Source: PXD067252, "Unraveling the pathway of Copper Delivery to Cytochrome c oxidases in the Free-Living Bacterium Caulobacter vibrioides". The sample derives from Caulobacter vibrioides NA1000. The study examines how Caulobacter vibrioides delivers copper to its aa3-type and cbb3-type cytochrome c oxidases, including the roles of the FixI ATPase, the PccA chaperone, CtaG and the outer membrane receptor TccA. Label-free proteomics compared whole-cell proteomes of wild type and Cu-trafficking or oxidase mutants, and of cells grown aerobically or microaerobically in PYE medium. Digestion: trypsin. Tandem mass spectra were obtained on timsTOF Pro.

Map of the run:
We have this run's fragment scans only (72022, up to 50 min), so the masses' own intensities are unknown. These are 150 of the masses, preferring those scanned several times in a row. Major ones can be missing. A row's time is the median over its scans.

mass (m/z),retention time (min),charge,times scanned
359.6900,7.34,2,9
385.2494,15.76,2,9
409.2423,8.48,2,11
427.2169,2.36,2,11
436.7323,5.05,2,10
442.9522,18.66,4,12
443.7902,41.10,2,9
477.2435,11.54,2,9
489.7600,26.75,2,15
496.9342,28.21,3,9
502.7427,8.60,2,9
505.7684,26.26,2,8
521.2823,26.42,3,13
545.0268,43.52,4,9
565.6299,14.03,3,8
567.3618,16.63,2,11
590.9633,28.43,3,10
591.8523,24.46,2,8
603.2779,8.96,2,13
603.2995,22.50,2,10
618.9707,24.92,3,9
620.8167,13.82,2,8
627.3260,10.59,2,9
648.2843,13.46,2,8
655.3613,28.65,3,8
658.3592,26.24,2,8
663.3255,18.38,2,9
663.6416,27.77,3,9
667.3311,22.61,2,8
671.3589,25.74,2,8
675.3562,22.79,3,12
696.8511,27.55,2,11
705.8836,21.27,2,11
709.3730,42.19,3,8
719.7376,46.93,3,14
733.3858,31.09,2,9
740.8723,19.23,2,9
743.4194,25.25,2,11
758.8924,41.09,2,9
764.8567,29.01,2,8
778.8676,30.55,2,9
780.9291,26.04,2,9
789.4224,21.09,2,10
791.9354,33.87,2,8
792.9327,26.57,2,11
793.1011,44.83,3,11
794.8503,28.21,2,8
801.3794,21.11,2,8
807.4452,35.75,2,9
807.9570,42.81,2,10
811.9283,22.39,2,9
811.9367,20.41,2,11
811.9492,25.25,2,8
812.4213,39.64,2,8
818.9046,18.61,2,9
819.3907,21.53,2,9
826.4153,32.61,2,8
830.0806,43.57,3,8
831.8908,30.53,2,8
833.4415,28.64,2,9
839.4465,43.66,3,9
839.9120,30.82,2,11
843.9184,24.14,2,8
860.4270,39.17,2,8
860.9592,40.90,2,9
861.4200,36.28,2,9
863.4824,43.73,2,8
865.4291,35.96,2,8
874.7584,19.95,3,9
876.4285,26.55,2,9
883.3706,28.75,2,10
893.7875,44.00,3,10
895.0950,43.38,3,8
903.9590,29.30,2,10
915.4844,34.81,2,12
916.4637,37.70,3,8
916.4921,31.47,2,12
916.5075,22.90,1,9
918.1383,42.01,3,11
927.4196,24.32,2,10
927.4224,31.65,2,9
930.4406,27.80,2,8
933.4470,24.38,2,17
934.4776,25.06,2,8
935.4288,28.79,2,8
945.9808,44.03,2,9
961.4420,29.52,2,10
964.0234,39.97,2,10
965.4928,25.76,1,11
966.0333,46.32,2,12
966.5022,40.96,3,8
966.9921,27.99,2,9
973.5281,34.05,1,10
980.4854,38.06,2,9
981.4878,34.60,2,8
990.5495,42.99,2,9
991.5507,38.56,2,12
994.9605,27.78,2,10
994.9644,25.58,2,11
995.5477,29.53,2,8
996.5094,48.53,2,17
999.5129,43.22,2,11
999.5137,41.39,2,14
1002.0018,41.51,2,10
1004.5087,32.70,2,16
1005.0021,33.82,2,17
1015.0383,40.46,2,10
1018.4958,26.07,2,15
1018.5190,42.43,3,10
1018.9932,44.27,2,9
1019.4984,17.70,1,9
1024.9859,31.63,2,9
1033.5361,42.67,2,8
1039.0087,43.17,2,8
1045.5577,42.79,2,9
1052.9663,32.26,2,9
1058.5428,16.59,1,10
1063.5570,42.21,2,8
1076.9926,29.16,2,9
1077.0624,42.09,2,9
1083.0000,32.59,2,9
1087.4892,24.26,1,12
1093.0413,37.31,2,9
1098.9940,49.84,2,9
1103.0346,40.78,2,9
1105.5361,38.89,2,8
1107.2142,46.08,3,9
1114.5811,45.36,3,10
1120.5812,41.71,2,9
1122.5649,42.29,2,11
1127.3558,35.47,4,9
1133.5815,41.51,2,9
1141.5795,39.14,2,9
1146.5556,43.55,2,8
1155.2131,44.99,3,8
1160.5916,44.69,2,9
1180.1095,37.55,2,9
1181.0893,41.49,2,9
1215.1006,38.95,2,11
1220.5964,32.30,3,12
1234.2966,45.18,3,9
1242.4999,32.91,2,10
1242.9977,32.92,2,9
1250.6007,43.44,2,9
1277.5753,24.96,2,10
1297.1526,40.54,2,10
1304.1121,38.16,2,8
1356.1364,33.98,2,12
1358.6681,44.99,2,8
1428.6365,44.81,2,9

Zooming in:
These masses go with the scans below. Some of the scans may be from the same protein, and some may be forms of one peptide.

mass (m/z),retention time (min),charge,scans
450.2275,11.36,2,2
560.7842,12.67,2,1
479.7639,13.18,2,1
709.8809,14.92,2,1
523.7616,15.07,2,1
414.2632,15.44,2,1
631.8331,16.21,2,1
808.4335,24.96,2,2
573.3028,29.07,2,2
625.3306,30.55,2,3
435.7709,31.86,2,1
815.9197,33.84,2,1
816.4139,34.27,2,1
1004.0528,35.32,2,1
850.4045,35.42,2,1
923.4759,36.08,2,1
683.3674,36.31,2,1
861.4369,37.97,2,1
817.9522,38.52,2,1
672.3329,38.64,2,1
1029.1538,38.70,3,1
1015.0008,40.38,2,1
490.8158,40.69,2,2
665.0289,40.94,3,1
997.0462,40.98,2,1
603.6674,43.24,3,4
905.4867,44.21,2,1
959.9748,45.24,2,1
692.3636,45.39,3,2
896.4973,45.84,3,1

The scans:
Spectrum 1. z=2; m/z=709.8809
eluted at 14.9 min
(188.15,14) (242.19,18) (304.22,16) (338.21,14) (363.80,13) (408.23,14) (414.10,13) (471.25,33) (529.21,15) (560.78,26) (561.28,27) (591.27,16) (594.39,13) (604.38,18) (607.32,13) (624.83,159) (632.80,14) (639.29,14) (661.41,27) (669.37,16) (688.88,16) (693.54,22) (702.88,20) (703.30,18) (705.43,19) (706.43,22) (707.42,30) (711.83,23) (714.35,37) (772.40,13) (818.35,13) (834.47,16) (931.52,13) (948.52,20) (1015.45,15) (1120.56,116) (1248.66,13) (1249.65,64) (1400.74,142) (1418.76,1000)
Suggested sequence: GLKGDNETTSLKR [confident]
Source protein: ATP-dependent helicase, dinG family (CCNA_02118, A0A0H3C881)
Ion assignments: p = 1418.76 | y11++ = 624.83 | y10 = 1120.56 | b7 = 714.35 | b5 = 471.25 | y10++ isotope = 561.28 | y10++ = 560.78 | y8 = 948.52 | y6 = 705.43 | y5 = 604.38 | y7 = 834.47 | y11 = 1248.66

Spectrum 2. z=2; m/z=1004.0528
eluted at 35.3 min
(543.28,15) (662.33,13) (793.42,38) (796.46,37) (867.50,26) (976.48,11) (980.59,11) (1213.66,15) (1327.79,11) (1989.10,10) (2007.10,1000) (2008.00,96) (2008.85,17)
Suggested sequence: IADDKHLYALAPIPSQVR [fairly confident]
Source protein: Polyphosphate kinase (ppk1, A0A0H3C7E3)
Ion assignments: p = 2007.10 | b7 = 793.42 | y7 = 796.46 | y8 = 867.50 | b5 = 543.28 | b6-H2O = 662.33 | y12 = 1327.79 | y9 = 980.59

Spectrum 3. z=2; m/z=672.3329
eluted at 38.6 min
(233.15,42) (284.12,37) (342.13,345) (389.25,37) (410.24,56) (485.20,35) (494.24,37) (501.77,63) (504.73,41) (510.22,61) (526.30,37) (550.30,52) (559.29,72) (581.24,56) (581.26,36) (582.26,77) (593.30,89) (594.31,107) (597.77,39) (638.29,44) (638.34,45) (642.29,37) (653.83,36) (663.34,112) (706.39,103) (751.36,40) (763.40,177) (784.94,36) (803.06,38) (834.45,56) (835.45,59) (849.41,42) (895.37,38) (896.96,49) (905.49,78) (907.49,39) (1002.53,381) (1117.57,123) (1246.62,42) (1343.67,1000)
Suggested sequence: PEDPAAGLVFDGR [confident]
Source protein: Feruloyl-CoA synthetase (CCNA_00395, A0A0H3C4G9)
Ion assignments: p = 1343.67 | y10 = 1002.53 | b3 = 342.13 | y7 = 763.40 | y11 = 1117.57 | y6 = 706.39 | y5 = 593.30 | y9 = 905.49 | y11++ = 559.29 | y10++ = 501.77 | b5 = 510.22 | y8 isotope = 835.45 | y8 = 834.45 | internal-PAAGL = 410.24 | b7 = 638.29 | y12 = 1246.62 | b8 = 751.36 | y4 = 494.24 | b6 = 581.26

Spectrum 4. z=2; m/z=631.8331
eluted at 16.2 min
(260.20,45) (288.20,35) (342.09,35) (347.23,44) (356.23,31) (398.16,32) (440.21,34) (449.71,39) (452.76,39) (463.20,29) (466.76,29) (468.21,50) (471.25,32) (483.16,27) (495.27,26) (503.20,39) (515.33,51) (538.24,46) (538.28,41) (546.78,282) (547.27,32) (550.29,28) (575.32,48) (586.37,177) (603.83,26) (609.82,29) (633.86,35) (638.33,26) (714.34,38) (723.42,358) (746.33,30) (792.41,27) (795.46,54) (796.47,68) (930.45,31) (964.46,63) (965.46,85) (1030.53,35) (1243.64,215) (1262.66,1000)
Compared with scan 1, this peptide measures about 156.10 Da lighter. Recurring here: that scan's b5 and b7. Shifted by that mass, divided by the ion's charge: scan 1's y8 to 792.41 (y7 here), y10 to 964.46 (y9 here), y11++ to 546.78 (y10++ here).
Suggested sequence: GLKGDNETTSLK [confident]
Source protein: ATP-dependent helicase, dinG family (CCNA_02118, A0A0H3C881)
Ion assignments: p = 1262.66 | y10++ = 546.78 | y9 = 964.46 | y2 = 260.20 | y3 = 347.23 | b9-H2O++ = 449.71 | b7 = 714.34 | b5 = 471.25 | b4 = 356.23 | y7 = 792.41

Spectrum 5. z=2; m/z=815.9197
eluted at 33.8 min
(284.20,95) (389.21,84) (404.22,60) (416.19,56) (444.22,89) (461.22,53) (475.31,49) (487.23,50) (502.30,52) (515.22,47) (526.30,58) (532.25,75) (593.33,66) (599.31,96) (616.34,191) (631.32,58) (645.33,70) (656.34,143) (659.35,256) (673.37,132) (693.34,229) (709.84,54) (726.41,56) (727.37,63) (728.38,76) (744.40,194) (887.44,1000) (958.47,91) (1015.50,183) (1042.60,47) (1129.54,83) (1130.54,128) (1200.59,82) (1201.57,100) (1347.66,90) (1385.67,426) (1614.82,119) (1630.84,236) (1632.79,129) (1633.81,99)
Suggested sequence: IVAFANGAPMPSAQTR [confident]
Source protein: Polyphosphate kinase (ppk1, A0A0H3C7E3)
Ion assignments: y8 = 887.44 | y6 = 659.35 | p = 1630.84 | b8 = 744.40 | b6 = 616.34 | y10 = 1015.50 | b7-NH3 = 656.34 | b7 = 673.37 | b6-NH3 = 599.31 | b3 = 284.20 | y9 = 958.47 | y13 = 1347.66 | y8++ = 444.22 | y11 = 1129.54 | y12 = 1200.59 | b8-NH3 = 727.37 | y3 = 404.22 | y14++ = 709.84 | b5 = 502.30

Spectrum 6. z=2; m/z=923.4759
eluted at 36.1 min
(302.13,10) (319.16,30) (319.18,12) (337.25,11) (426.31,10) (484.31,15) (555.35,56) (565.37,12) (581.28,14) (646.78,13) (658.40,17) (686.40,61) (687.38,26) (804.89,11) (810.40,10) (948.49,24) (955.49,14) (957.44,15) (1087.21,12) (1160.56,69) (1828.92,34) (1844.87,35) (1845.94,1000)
Suggested sequence: KILEAMPDGTGVAMIDGK [fairly confident]
Source protein: Citrate lyase beta subunit (CCNA_03094, A0A0H3CAR4)
Ion assignments: p = 1845.94 | y12 = 1160.56 | b6 = 686.40 | b5 = 555.35 | y3 = 319.16 | y10 = 948.49 | a6 = 658.40 | b4 = 484.31 | b9 = 955.49 | b3-H2O = 337.25 | y3-NH3 = 302.13

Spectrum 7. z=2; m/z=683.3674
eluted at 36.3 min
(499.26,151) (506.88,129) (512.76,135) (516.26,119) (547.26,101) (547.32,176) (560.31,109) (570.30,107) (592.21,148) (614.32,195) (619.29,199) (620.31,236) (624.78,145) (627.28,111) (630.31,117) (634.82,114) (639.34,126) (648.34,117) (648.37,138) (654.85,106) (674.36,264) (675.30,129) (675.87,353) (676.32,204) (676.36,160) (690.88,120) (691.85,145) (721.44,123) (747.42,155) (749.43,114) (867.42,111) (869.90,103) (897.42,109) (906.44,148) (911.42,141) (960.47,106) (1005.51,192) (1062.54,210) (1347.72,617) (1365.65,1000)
Suggested sequence: RFWELSSVVSR [confident]
Source protein: Polyphosphate kinase (ppk1, A0A0H3C7E3)
Ion assignments: p-H2O++ = 674.36 | y9 = 1062.54 | b4 = 619.29 | b8 = 1005.51 | y5 = 547.32 | y7 = 747.42 | b7 = 906.44

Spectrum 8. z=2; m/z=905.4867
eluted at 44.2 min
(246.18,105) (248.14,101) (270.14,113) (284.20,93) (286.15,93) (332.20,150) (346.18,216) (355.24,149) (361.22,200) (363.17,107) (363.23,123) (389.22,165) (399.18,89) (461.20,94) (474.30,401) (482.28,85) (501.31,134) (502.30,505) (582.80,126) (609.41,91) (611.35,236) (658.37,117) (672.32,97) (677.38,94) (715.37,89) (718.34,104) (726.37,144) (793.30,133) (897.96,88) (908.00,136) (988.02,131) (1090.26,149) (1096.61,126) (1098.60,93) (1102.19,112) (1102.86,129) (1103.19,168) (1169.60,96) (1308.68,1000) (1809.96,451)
Suggested sequence: AFLGLPDVSALN(+0.98)DHLVK [fairly confident]
Source protein: Uncharacterized protein (CCNA_03873, A0A0H3CDE0)
Ion assignments: y12 = 1308.68 | b5 = 502.30 | y5 = 611.35 | a4 = 361.22 | b4 = 389.22 | b3 = 332.20 | y6 = 726.37 | y10 = 1096.61 | y2 = 246.18 | internal-LGL = 284.20

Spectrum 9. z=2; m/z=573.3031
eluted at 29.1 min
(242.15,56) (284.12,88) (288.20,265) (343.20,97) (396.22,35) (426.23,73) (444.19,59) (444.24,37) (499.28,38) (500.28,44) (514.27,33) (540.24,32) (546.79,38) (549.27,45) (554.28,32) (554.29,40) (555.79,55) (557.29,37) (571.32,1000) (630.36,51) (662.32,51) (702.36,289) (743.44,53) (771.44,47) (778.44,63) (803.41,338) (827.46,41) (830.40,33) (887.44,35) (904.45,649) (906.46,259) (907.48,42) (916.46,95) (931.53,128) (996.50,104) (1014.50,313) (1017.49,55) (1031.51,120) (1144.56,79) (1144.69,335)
Suggested sequence: IQTTMPADLR [confident]
Source protein: Polyphosphate kinase (ppk1, A0A0H3C7E3)
Ion assignments: y5 = 571.32 | y8 = 904.45 | y7 = 803.41 | y9-H2O = 1014.50 | y6 = 702.36 | y2 = 288.20 | internal-PAD = 284.12 | b4-H2O = 426.23 | b2 = 242.15 | y5-NH3 = 554.29 | b4 = 444.24

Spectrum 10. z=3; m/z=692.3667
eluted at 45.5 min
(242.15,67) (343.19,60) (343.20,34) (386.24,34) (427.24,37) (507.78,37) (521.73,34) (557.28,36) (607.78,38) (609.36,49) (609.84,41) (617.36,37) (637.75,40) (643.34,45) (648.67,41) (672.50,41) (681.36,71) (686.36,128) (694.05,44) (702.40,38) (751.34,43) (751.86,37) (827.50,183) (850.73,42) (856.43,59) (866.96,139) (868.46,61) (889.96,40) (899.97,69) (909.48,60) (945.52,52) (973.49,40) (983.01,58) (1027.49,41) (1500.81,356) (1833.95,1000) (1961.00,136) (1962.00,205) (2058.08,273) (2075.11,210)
Compared with scan 9, this peptide measures about 929.49 Da heavier. Recurring here: scan 9's b2. Moved by the same mass: that scan's y5 to 1500.81 (y13 here), y8 to 1833.95 (y16 here).
Suggested sequence: IQTTMPADLRDFIVEGLR [fairly confident]
Source protein: Polyphosphate kinase (ppk1, A0A0H3C7E3)
Ion assignments: y16 = 1833.95 | y13 = 1500.81 | y17 = 1962.00 | y15++ = 866.96 | p-H2O+++ = 686.36 | b2 = 242.15 | y10++ = 609.36 | b5-H2O = 557.28 | b3 = 343.20

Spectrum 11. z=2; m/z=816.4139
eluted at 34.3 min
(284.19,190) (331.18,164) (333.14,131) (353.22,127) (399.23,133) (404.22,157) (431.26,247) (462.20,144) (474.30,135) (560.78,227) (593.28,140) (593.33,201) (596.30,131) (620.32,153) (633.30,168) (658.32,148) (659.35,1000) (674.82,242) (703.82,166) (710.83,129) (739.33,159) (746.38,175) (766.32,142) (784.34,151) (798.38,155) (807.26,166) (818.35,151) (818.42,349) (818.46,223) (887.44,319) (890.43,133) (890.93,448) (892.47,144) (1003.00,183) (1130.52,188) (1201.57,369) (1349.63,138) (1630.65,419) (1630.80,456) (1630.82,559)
Against scan 5, the neutral mass is about 0.99 Da heavier. Recurring here: that scan's b3, y3, y6 and y8. Shifted by that mass: scan 5's y11 to 1130.52, y12 to 1201.57.
Suggested sequence: IVAFAN(+0.98)GAPMPSAQTR [leaning]
Source protein: Polyphosphate kinase (ppk1, A0A0H3C7E3), if the peptide is right
Ion assignments: y6 = 659.35 | y12 = 1201.57 | y8 = 887.44 | b4 = 431.26 | y13++ = 674.82 | b3 = 284.19 | y11 = 1130.52 | y3 = 404.22

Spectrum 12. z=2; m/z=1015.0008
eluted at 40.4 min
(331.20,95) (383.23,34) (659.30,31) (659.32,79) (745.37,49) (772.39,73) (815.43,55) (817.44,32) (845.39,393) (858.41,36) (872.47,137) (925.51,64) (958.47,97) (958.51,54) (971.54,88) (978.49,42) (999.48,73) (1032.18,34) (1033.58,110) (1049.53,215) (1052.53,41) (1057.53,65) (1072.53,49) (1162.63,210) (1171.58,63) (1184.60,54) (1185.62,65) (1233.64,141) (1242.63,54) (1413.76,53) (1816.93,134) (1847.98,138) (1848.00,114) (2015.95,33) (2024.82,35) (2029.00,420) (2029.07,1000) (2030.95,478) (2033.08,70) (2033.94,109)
Suggested sequence: GAMSQAIQAAAALPGEGWSGR [fairly confident]
Source protein: ATP-dependent helicase, dinG family (CCNA_02118, A0A0H3C881)
Ion assignments: p = 2029.00 | y8 = 845.39 | y9 = 958.47 | b7 = 659.32 | y12 = 1171.58 | b13 = 1184.60 | y13 = 1242.63 | b9 = 858.41
Looks chimeric with: IVSTSQEVDVVVLDVDPSK [z=2] - y3 = 331.20 | b7 = 745.37 | y8 = 872.47 | y9 = 971.54 | y17 = 1816.93

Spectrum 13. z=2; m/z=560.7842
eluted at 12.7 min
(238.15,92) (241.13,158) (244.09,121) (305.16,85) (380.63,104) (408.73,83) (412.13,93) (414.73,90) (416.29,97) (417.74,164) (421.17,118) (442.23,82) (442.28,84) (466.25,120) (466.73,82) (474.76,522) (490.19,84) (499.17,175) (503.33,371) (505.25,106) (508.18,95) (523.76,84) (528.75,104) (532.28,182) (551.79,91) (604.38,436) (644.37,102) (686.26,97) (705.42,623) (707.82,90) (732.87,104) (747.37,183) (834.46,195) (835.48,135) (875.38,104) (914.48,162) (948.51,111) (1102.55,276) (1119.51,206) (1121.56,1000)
Relative to scan 1, this peptide measures about 298.19 Da lighter. Recurring here: scan 1's y5, y6, y7 and y8.
Suggested sequence: GDNETTSLKR [confident]
Source protein: ATP-dependent helicase, dinG family (CCNA_02118, A0A0H3C881)
Ion assignments: y6 = 705.42 | y8++ = 474.76 | y5 = 604.38 | y4 = 503.33 | y7 = 834.46 | y9++ = 532.28 | b5-H2O = 499.17 | y7++ = 417.74 | internal-NE = 244.09 | y8 = 948.51 | y3 = 416.29 | y9-NH3++ = 523.76 | y7-H2O++ = 408.73

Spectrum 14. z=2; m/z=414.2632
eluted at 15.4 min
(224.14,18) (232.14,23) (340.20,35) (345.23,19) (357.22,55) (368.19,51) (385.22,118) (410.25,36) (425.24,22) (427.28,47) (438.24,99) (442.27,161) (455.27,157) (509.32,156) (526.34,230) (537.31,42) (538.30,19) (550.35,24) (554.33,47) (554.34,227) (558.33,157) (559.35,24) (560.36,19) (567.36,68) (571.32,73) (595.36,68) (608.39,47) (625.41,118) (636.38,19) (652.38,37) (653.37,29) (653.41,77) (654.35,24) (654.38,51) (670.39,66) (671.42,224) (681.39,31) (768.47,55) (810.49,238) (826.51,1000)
Suggested sequence: RLGQVVR [confident]
Source protein: Polyphosphate kinase (ppk1, A0A0H3C7E3)
Ion assignments: a5 = 526.34 | b5 = 554.34 | y6 = 671.42 | y5 = 558.33 | b4 = 455.27 | a6 = 625.41 | b4-NH3 = 438.24 | b6 = 653.41 | a4 = 427.28 | b5-NH3 = 537.31 | b6-NH3 = 636.38

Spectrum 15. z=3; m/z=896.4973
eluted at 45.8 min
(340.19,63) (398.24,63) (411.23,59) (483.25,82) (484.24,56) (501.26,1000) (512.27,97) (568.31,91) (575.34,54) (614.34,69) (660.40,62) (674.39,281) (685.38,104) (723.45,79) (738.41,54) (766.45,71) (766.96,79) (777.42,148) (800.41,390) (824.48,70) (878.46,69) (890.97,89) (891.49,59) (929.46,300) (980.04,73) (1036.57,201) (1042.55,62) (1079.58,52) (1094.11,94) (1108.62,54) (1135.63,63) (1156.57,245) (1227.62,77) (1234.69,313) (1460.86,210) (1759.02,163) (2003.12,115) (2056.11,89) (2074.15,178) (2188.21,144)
Suggested sequence: AKLPEIAPTVDVILANLEDAIPADAK [fairly confident]
Source protein: Citrate lyase beta subunit (CCNA_03094, A0A0H3CAR4)
Ion assignments: y5 = 501.26 | y8 = 800.41 | b12 = 1234.69 | y9 = 929.46 | b13++ = 674.39 | y11 = 1156.57 | b14 = 1460.86 | b20 = 2074.15 | b17 = 1759.02 | b19 = 2003.12 | y7 = 685.38 | internal-PTVDV = 512.27 | b21++ = 1094.11 | b11++ = 568.31 | b20-H2O = 2056.11 | y5-H2O = 483.25 | b7 = 723.45 | y12 = 1227.62 | b15++ = 766.45 | y6 = 614.34 | b11 = 1135.63 | y10 = 1042.55 | y5-NH3 = 484.24

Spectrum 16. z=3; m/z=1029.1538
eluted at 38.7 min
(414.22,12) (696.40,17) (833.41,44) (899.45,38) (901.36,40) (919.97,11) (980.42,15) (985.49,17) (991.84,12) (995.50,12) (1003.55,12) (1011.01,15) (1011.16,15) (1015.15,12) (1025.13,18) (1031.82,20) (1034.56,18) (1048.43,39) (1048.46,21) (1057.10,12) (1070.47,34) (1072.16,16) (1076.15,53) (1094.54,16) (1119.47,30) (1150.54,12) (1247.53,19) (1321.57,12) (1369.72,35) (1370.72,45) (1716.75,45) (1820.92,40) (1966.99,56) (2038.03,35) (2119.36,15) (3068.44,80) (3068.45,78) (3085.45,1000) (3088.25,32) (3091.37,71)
Suggested sequence: VKGPQVSPGYLDQPEATAQAFDEDGFYR [fairly confident]
Source protein: Feruloyl-CoA synthetase (CCNA_00395, A0A0H3C4G9)
Ion assignments: p = 3085.45 | b19 = 1966.99 | b13 isotope = 1370.72 | y15 = 1716.75 | b18-H2O = 1820.92 | y7 = 901.36 | y8 = 1048.43 | b13 = 1369.72 | b20 = 2038.03 | y9 = 1119.47 | y10 = 1247.53 | b7 = 696.40 | y17++ = 980.42 | b20-NH3++ = 1011.01 | b18++ = 919.97

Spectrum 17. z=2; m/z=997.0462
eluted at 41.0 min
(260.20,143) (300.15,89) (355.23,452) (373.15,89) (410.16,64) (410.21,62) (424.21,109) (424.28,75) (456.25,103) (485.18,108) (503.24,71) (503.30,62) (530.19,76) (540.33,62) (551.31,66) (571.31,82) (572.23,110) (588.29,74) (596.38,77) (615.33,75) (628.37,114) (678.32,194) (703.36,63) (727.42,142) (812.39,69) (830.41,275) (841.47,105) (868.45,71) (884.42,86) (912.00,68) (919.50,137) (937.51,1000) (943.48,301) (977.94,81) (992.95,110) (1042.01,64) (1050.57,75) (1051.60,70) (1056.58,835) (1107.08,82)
Suggested sequence: LGLAQMSELIPPDRPDLK [fairly confident]
Source protein: Polyphosphate kinase (ppk1, A0A0H3C7E3)
Ion assignments: y8 = 937.51 | b10 = 1056.58 | b4 = 355.23 | b9 = 943.48 | b8 = 830.41 | internal-PPDRPD = 678.32 | y2 = 260.20 | y8-H2O = 919.50 | y5 = 628.37 | y9 = 1050.57 | b8-H2O = 812.39 | y16++ = 912.00

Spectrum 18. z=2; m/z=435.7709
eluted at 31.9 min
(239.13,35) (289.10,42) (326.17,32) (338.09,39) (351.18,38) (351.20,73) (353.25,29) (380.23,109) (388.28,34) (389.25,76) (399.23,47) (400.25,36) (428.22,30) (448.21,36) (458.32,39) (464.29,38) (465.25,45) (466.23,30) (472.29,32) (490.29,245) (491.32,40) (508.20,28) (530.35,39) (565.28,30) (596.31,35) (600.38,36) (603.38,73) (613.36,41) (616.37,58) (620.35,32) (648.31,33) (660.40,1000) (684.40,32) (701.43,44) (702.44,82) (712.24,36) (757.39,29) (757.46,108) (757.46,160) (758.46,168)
Suggested sequence: IPGITITR [fairly confident]
Source protein: TonB-dependent receptor (CCNA_02923, A0A0H3CDG0)
Ion assignments: y6 = 660.40 | y4 = 490.29 | y7 = 757.46 | y3 = 389.25 | y5 = 603.38 | y4-H2O = 472.29

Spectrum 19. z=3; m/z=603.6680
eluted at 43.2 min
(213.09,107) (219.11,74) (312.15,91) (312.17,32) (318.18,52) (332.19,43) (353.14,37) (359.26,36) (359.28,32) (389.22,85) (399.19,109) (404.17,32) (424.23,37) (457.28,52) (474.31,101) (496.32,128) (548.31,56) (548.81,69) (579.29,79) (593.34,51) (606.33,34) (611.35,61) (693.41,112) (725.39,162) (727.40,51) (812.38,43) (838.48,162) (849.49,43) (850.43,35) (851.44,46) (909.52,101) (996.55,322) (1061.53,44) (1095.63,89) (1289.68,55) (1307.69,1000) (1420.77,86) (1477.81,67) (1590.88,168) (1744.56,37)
Relative to scan 8, the neutral mass is about 0.98 Da lighter. The peaks in common include scan 8's b3, b4 and y5. Shifted by that mass: scan 8's y6 to 725.39, y10 to 1095.63, y12 to 1307.69.
Suggested sequence: AFLGLPDVSALNDHLVK [confident]
Source protein: Uncharacterized protein (CCNA_03873, A0A0H3CDE0)
Ion assignments: y12 = 1307.69 | y9 = 996.55 | y15 = 1590.88 | y6 = 725.39 | y7 = 838.48 | y4 = 496.32 | internal-PDVS = 399.19 | internal-PD = 213.09 | y8 = 909.52 | internal-PDV = 312.15 | y10 = 1095.63 | y13 = 1420.77 | b4 = 389.22 | b2 = 219.11 | y10++ isotope = 548.81 | y14 = 1477.81 | y5 = 611.35 | y10++ = 548.31 | y12-H2O = 1289.68 | y5-H2O = 593.34 | b3 = 332.19 | y3 = 359.26

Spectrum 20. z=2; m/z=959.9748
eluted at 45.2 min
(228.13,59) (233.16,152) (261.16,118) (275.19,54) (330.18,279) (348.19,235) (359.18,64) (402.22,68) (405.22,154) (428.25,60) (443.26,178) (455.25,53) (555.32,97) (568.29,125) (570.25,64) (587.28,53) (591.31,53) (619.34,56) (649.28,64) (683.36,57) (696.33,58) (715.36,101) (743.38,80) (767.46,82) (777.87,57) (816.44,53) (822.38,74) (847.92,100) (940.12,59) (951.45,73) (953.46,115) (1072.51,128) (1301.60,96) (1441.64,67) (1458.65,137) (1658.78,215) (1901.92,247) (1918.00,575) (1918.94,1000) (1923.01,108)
Suggested sequence: FLSISANNLDEFYMVR [confident]
Source protein: Polyphosphate kinase (ppk1, A0A0H3C7E3)
Ion assignments: p = 1918.94 | b3-H2O = 330.18 | b3 = 348.19 | y14 = 1658.78 | b4-H2O = 443.26 | y3 = 405.22 | a2 = 233.16 | y12 = 1458.65 | y8 = 1072.51 | y4 = 568.29 | b2 = 261.16 | y5 = 715.36 | p-NH3++ = 951.45 | y12-NH3 = 1441.64 | y13-NH3++ = 777.87 | b6 = 619.34

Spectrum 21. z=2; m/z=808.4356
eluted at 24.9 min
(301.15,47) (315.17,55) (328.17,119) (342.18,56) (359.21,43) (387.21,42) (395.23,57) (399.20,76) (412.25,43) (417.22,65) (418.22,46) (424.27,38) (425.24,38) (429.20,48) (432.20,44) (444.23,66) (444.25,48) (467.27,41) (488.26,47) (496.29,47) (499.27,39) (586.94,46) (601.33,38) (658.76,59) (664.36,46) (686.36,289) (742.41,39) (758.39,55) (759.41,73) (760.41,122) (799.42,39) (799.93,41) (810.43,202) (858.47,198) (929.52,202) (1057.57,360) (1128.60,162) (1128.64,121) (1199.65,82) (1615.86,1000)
Suggested sequence: LMTAAAGAAVGGAGVKRD [fairly confident]
Source protein: Uncharacterized protein (CCNA_03873, A0A0H3CDE0)
Ion assignments: p = 1615.86 | y12 = 1057.57 | y16++ = 686.36 | y10 = 929.52 | y9 = 858.47 | y13 = 1128.60 | b3-H2O = 328.17 | y14 = 1199.65 | b4-H2O = 399.20 | y8 = 759.41 | b4 = 417.22 | b9 = 758.39 | internal-TAAA = 315.17 | b5 = 488.26 | p-NH3++ = 799.93 | p-H2O++ = 799.42

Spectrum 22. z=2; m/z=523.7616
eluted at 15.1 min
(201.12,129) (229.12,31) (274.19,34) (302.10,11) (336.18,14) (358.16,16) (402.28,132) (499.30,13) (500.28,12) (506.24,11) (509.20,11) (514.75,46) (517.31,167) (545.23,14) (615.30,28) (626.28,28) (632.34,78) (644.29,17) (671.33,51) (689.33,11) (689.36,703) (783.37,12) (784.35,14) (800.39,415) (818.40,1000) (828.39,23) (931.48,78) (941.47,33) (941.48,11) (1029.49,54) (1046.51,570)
Suggested sequence: DIEGDDKVR [confident]
Source protein: Polyphosphate kinase (ppk1, A0A0H3C7E3)
Ion assignments: y7 = 818.40 | y6 = 689.36 | p = 1046.51 | y7-H2O = 800.39 | y4 = 517.31 | y3 = 402.28 | a2 = 201.12 | y5 = 632.34 | y8 = 931.48 | p-H2O++ = 514.75 | y2 = 274.19 | b2 = 229.12 | y5-NH3 = 615.30 | b3 = 358.16 | y6-H2O++ = 336.18 | y4-H2O = 499.30 | y4-NH3 = 500.28 | internal-EGD = 302.10

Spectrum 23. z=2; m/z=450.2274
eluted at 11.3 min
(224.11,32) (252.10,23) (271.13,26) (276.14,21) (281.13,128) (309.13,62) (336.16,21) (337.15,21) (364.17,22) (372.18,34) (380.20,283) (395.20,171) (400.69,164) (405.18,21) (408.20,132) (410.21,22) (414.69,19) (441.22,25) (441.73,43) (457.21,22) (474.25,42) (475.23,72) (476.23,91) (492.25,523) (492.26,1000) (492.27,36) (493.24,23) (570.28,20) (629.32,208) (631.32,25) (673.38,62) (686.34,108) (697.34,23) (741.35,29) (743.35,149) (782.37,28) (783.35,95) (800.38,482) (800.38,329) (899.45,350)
Suggested sequence: VGGGHPGYR [confident]
Source protein: Citrate lyase beta subunit (CCNA_03094, A0A0H3CAR4)
Ion assignments: y4 = 492.26 | p = 899.45 | y8 = 800.38 | a5 = 380.20 | y5 = 629.32 | y3 = 395.20 | y8++ = 400.69 | y7 = 743.35 | b5 = 408.20 | y6 = 686.34 | y8-NH3 = 783.35 | y4-NH3 = 475.23 | internal-GGGH = 309.13 | y4-H2O = 474.25 | y7++ = 372.18 | p-H2O++ = 441.22

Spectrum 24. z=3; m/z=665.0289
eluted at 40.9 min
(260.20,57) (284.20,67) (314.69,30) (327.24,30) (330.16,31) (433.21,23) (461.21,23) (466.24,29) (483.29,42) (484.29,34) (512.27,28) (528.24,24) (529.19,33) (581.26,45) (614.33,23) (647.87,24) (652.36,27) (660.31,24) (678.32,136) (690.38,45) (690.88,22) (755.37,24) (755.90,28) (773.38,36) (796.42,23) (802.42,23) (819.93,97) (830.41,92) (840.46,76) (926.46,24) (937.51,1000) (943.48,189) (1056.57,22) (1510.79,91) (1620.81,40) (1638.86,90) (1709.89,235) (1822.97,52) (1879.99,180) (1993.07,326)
Same neutral mass as scan 17, at another charge and at about the same time. Shared peaks include scan 17's b8, b9, b10, y2 and y8.
Suggested sequence: LGLAQMSELIPPDRPDLK [confident]
Source protein: Polyphosphate kinase (ppk1, A0A0H3C7E3)
Ion assignments: y8 = 937.51 | p = 1993.07 | y15 = 1709.89 | b9 = 943.48 | y17 = 1879.99 | internal-PPDRPD = 678.32 | y14++ = 819.93 | b8 = 830.41 | y13 = 1510.79 | y14 = 1638.86 | y7 = 840.46 | b3 = 284.20 | y2 = 260.20 | y16 = 1822.97 | internal-PDRPD = 581.26 | y12++ = 690.38 | b5 = 483.29 | y14-H2O = 1620.81 | internal-SEL = 330.16 | y5++ = 314.69 | internal-PPDR = 466.24 | y13++ = 755.90 | b9-NH3 = 926.46 | b6 = 614.33 | b10 = 1056.57

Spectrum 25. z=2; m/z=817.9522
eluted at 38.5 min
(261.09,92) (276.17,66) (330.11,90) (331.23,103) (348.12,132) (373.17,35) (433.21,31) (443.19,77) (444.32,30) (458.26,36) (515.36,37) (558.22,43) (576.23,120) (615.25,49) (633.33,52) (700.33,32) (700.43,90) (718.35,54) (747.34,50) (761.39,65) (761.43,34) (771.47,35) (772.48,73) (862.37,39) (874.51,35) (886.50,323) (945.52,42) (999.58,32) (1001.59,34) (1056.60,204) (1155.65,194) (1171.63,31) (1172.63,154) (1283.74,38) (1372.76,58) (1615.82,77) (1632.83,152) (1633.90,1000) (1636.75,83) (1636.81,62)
Suggested sequence: GFFKPLAIGAPTPYR [fairly confident]
Source protein: Citrate lyase beta subunit (CCNA_03094, A0A0H3CAR4)
Ion assignments: y11 = 1155.65 | y7 = 761.39 | y5 = 633.33 | y9 = 945.52 | y12 = 1283.74 | b8 = 874.51 | b7 = 761.43
Looks chimeric with: MESLDGIDANAAILAK [z=2] - b2 = 261.09 | y3 = 331.23 | b3 = 348.12 | y4 = 444.32 | y5 = 515.36 | b5 = 576.23 | y7 = 700.43 | y8 = 771.47 | y9 = 886.50 | y10 = 999.58 | y11 = 1056.60 | y12 = 1171.63

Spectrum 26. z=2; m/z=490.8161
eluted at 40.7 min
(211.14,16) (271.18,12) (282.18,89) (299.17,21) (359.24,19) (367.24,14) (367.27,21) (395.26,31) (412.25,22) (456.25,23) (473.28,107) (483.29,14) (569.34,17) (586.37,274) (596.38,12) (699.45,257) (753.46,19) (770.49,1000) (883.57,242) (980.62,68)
Suggested sequence: PIALLNALR [fairly confident]
Ion assignments: y7 = 770.49 | y5 = 586.37 | y6 = 699.45 | y8 = 883.57 | y4 = 473.28 | b3 = 282.18 | p = 980.62 | b4 = 395.26 | y4-NH3 = 456.25 | internal-ALLN = 412.25 | a4 = 367.27 | internal-LNA = 299.17 | y3 = 359.24 | y7-NH3 = 753.46 | y5-NH3 = 569.34 | b2 = 211.14 | y2-NH3 = 271.18

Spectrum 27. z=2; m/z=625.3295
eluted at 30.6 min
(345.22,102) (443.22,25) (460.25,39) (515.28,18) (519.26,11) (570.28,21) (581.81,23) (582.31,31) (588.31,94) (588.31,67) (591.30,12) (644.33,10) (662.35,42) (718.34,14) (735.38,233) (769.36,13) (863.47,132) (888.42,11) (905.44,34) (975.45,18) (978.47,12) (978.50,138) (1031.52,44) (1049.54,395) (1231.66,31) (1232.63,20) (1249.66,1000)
Suggested sequence: SIADKFQDLGR [confident]
Source protein: Probable GTP-binding protein EngB (engB, B8H1E7)
Ion assignments: p = 1249.66 | y9 = 1049.54 | y6 = 735.38 | y8 = 978.50 | y7 = 863.47 | y3 = 345.22 | y5 = 588.31 | b6 = 662.35 | y4 = 460.25 | b8 = 905.44 | y10++ isotope = 582.31 | y4-NH3 = 443.22 | y10++ = 581.81 | b5 = 515.28 | y6-NH3 = 718.34 | b8-NH3 = 888.42 | internal-DKFQ = 519.26

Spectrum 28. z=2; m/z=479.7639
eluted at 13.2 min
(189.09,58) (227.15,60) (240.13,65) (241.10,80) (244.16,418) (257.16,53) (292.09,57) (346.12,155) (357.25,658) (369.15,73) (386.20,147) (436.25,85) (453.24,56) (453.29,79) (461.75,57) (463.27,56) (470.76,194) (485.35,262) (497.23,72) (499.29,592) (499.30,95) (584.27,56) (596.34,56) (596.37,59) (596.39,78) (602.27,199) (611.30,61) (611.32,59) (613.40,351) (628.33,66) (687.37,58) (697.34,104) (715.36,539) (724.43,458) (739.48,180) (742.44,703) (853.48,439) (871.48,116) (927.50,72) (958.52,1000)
Suggested sequence: SEEQKLPK [confident]
Source protein: Probable GTP-binding protein EngB (engB, B8H1E7)
Ion assignments: p = 958.52 | y6 = 742.44 | y3 = 357.25 | internal-EQKL = 499.29 | b6 = 715.36 | y6-H2O = 724.43 | y7-H2O = 853.48 | y2 = 244.16 | y5 = 613.40 | y4 = 485.35 | b5 = 602.27 | p-H2O++ = 470.76 | b3 = 346.12 | internal-EQK = 386.20 | y7 = 871.48 | b6-H2O = 697.34 | y7++ = 436.25 | y5-NH3 = 596.37 | a2 = 189.09 | b5-H2O = 584.27

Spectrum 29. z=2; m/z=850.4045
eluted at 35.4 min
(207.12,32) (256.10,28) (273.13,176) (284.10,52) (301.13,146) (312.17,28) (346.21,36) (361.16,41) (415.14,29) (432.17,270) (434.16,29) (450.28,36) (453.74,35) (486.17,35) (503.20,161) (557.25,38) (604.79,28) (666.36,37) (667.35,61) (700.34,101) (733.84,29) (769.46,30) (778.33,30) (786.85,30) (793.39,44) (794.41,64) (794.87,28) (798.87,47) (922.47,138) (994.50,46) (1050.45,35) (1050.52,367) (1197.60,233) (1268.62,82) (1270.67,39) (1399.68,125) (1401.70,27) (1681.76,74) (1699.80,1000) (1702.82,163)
Suggested sequence: NWMAFGAGAQESFRK [confident]
Source protein: Uncharacterized protein (CCNA_03873, A0A0H3CDE0)
Ion assignments: p = 1699.80 | y10 = 1050.52 | b3 = 432.17 | y11 = 1197.60 | a2 = 273.13 | b4 = 503.20 | b2 = 301.13 | y8 = 922.47 | y13 = 1399.68 | y13++ = 700.34 | y12 = 1268.62 | y6 = 794.41 | b2-NH3 = 284.10 | y14++ = 793.39 | y5 = 666.36 | y3 = 450.28 | b4-NH3 = 486.17 | b7 = 778.33 | b3-NH3 = 415.14

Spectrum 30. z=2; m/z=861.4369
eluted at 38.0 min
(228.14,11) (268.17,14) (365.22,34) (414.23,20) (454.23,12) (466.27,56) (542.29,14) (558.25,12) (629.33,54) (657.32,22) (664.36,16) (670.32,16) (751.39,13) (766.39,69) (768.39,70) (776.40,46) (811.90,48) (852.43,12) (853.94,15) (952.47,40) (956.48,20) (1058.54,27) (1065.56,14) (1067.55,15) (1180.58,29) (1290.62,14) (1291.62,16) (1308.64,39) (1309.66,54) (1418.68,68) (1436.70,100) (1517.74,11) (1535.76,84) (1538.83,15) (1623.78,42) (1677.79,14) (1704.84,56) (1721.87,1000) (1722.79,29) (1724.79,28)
Suggested sequence: VSVQQDLWHYTFAK [confident]
Source protein: Citrate lyase beta subunit (CCNA_03094, A0A0H3CAR4)
Ion assignments: p = 1721.87 | y11 = 1436.70 | y12 = 1535.76 | y12++ = 768.39 | y6 = 766.39 | y11-H2O = 1418.68 | y4 = 466.27 | y5 = 629.33 | y13++ = 811.90 | y7 = 952.47 | y10 = 1308.64 | y3 = 365.22 | y9 = 1180.58 | b6 = 657.32 | b8 = 956.48 | b4 = 414.23 | b11-H2O++ = 670.32 | y10-NH3 = 1291.62 | b5 = 542.29 | y8 = 1065.56 | y10-H2O = 1290.62 | b3-H2O = 268.17 | p-H2O++ = 852.43

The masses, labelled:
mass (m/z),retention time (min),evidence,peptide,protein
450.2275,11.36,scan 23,VGGGHPGYR,Citrate lyase beta subunit (A0A0H3CAR4)
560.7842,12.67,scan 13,GDNETTSLKR,"ATP-dependent helicase, dinG family (A0A0H3C881)"
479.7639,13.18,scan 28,SEEQKLPK,engB
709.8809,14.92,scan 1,GLKGDNETTSLKR,"ATP-dependent helicase, dinG family (A0A0H3C881)"
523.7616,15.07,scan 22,DIEGDDKVR,ppk1
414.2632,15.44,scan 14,RLGQVVR,ppk1
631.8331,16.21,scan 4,GLKGDNETTSLK,"ATP-dependent helicase, dinG family (A0A0H3C881)"
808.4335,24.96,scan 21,LMTAAAGAAVGGAGVKRD,Uncharacterized protein (A0A0H3CDE0)
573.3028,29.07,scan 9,IQTTMPADLR,ppk1
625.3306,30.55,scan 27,SIADKFQDLGR,engB
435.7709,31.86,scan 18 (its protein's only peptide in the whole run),IPGITITR,TonB-dependent receptor (A0A0H3CDG0) (rests on one peptide)
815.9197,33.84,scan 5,IVAFANGAPMPSAQTR,ppk1
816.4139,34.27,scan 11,IVAFAN(+0.98)GAPMPSAQTR (uncertain),"ppk1, if the peptide is right"
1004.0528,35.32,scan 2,IADDKHLYALAPIPSQVR,ppk1
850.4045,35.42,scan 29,NWMAFGAGAQESFRK,Uncharacterized protein (A0A0H3CDE0)
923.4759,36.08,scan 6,KILEAMPDGTGVAMIDGK,Citrate lyase beta subunit (A0A0H3CAR4)
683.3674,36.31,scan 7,RFWELSSVVSR,ppk1
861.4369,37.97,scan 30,VSVQQDLWHYTFAK,Citrate lyase beta subunit (A0A0H3CAR4)
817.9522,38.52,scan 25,GFFKPLAIGAPTPYR,Citrate lyase beta subunit (A0A0H3CAR4)
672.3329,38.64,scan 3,PEDPAAGLVFDGR,Feruloyl-CoA synthetase (A0A0H3C4G9)
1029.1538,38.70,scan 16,VKGPQVSPGYLDQPEATAQAFDEDGFYR,Feruloyl-CoA synthetase (A0A0H3C4G9)
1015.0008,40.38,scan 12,GAMSQAIQAAAALPGEGWSGR,"ATP-dependent helicase, dinG family (A0A0H3C881)"
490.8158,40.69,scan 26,PIALLNALR,-
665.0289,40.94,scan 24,LGLAQMSELIPPDRPDLK,ppk1
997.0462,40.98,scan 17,LGLAQMSELIPPDRPDLK,ppk1
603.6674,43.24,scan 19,AFLGLPDVSALNDHLVK,Uncharacterized protein (A0A0H3CDE0)
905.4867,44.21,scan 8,AFLGLPDVSALN(+0.98)DHLVK,Uncharacterized protein (A0A0H3CDE0)
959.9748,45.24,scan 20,FLSISANNLDEFYMVR,ppk1
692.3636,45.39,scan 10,IQTTMPADLRDFIVEGLR,ppk1
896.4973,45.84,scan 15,AKLPEIAPTVDVILANLEDAIPADAK,Citrate lyase beta subunit (A0A0H3CAR4)

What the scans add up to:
- Scans 1, 4, 12 and 13: 4 peptides of ATP-dependent helicase, dinG family (CCNA_02118, A0A0H3C881). These scans cover residues 215-227 and 289-309 of its 727 residues.
- Scans 2, 5, 7, 9, 10, 14, 17, 20, 22 and 24: 9 peptides of Polyphosphate kinase (ppk1, A0A0H3C7E3). These scans cover residues 64-79, 142-150, 191-219, 282-288, 291-308, 321-338 and 620-635 of its 738 residues. Scan 11 may belong here too.
- Scans 3 and 16: 2 peptides of Feruloyl-CoA synthetase (CCNA_00395, A0A0H3C4G9). These scans cover residues 411-438 and 448-460 of its 596 residues.
- Scans 6, 15, 23, 25 and 30: 5 peptides of Citrate lyase beta subunit (CCNA_03094, A0A0H3CAR4). These scans cover residues 9-23, 45-70, 200-208, 221-234 and 302-319 of its 352 residues.
- Scans 8, 19, 21 and 29: 3 peptides of Uncharacterized protein (CCNA_03873, A0A0H3CDE0). These scans cover residues 16-32 and 53-85 of its 85 residues.
- Scans 27 and 28: 2 peptides of Probable GTP-binding protein EngB (engB, B8H1E7). These scans cover residues 2-9 and 118-128 of its 229 residues.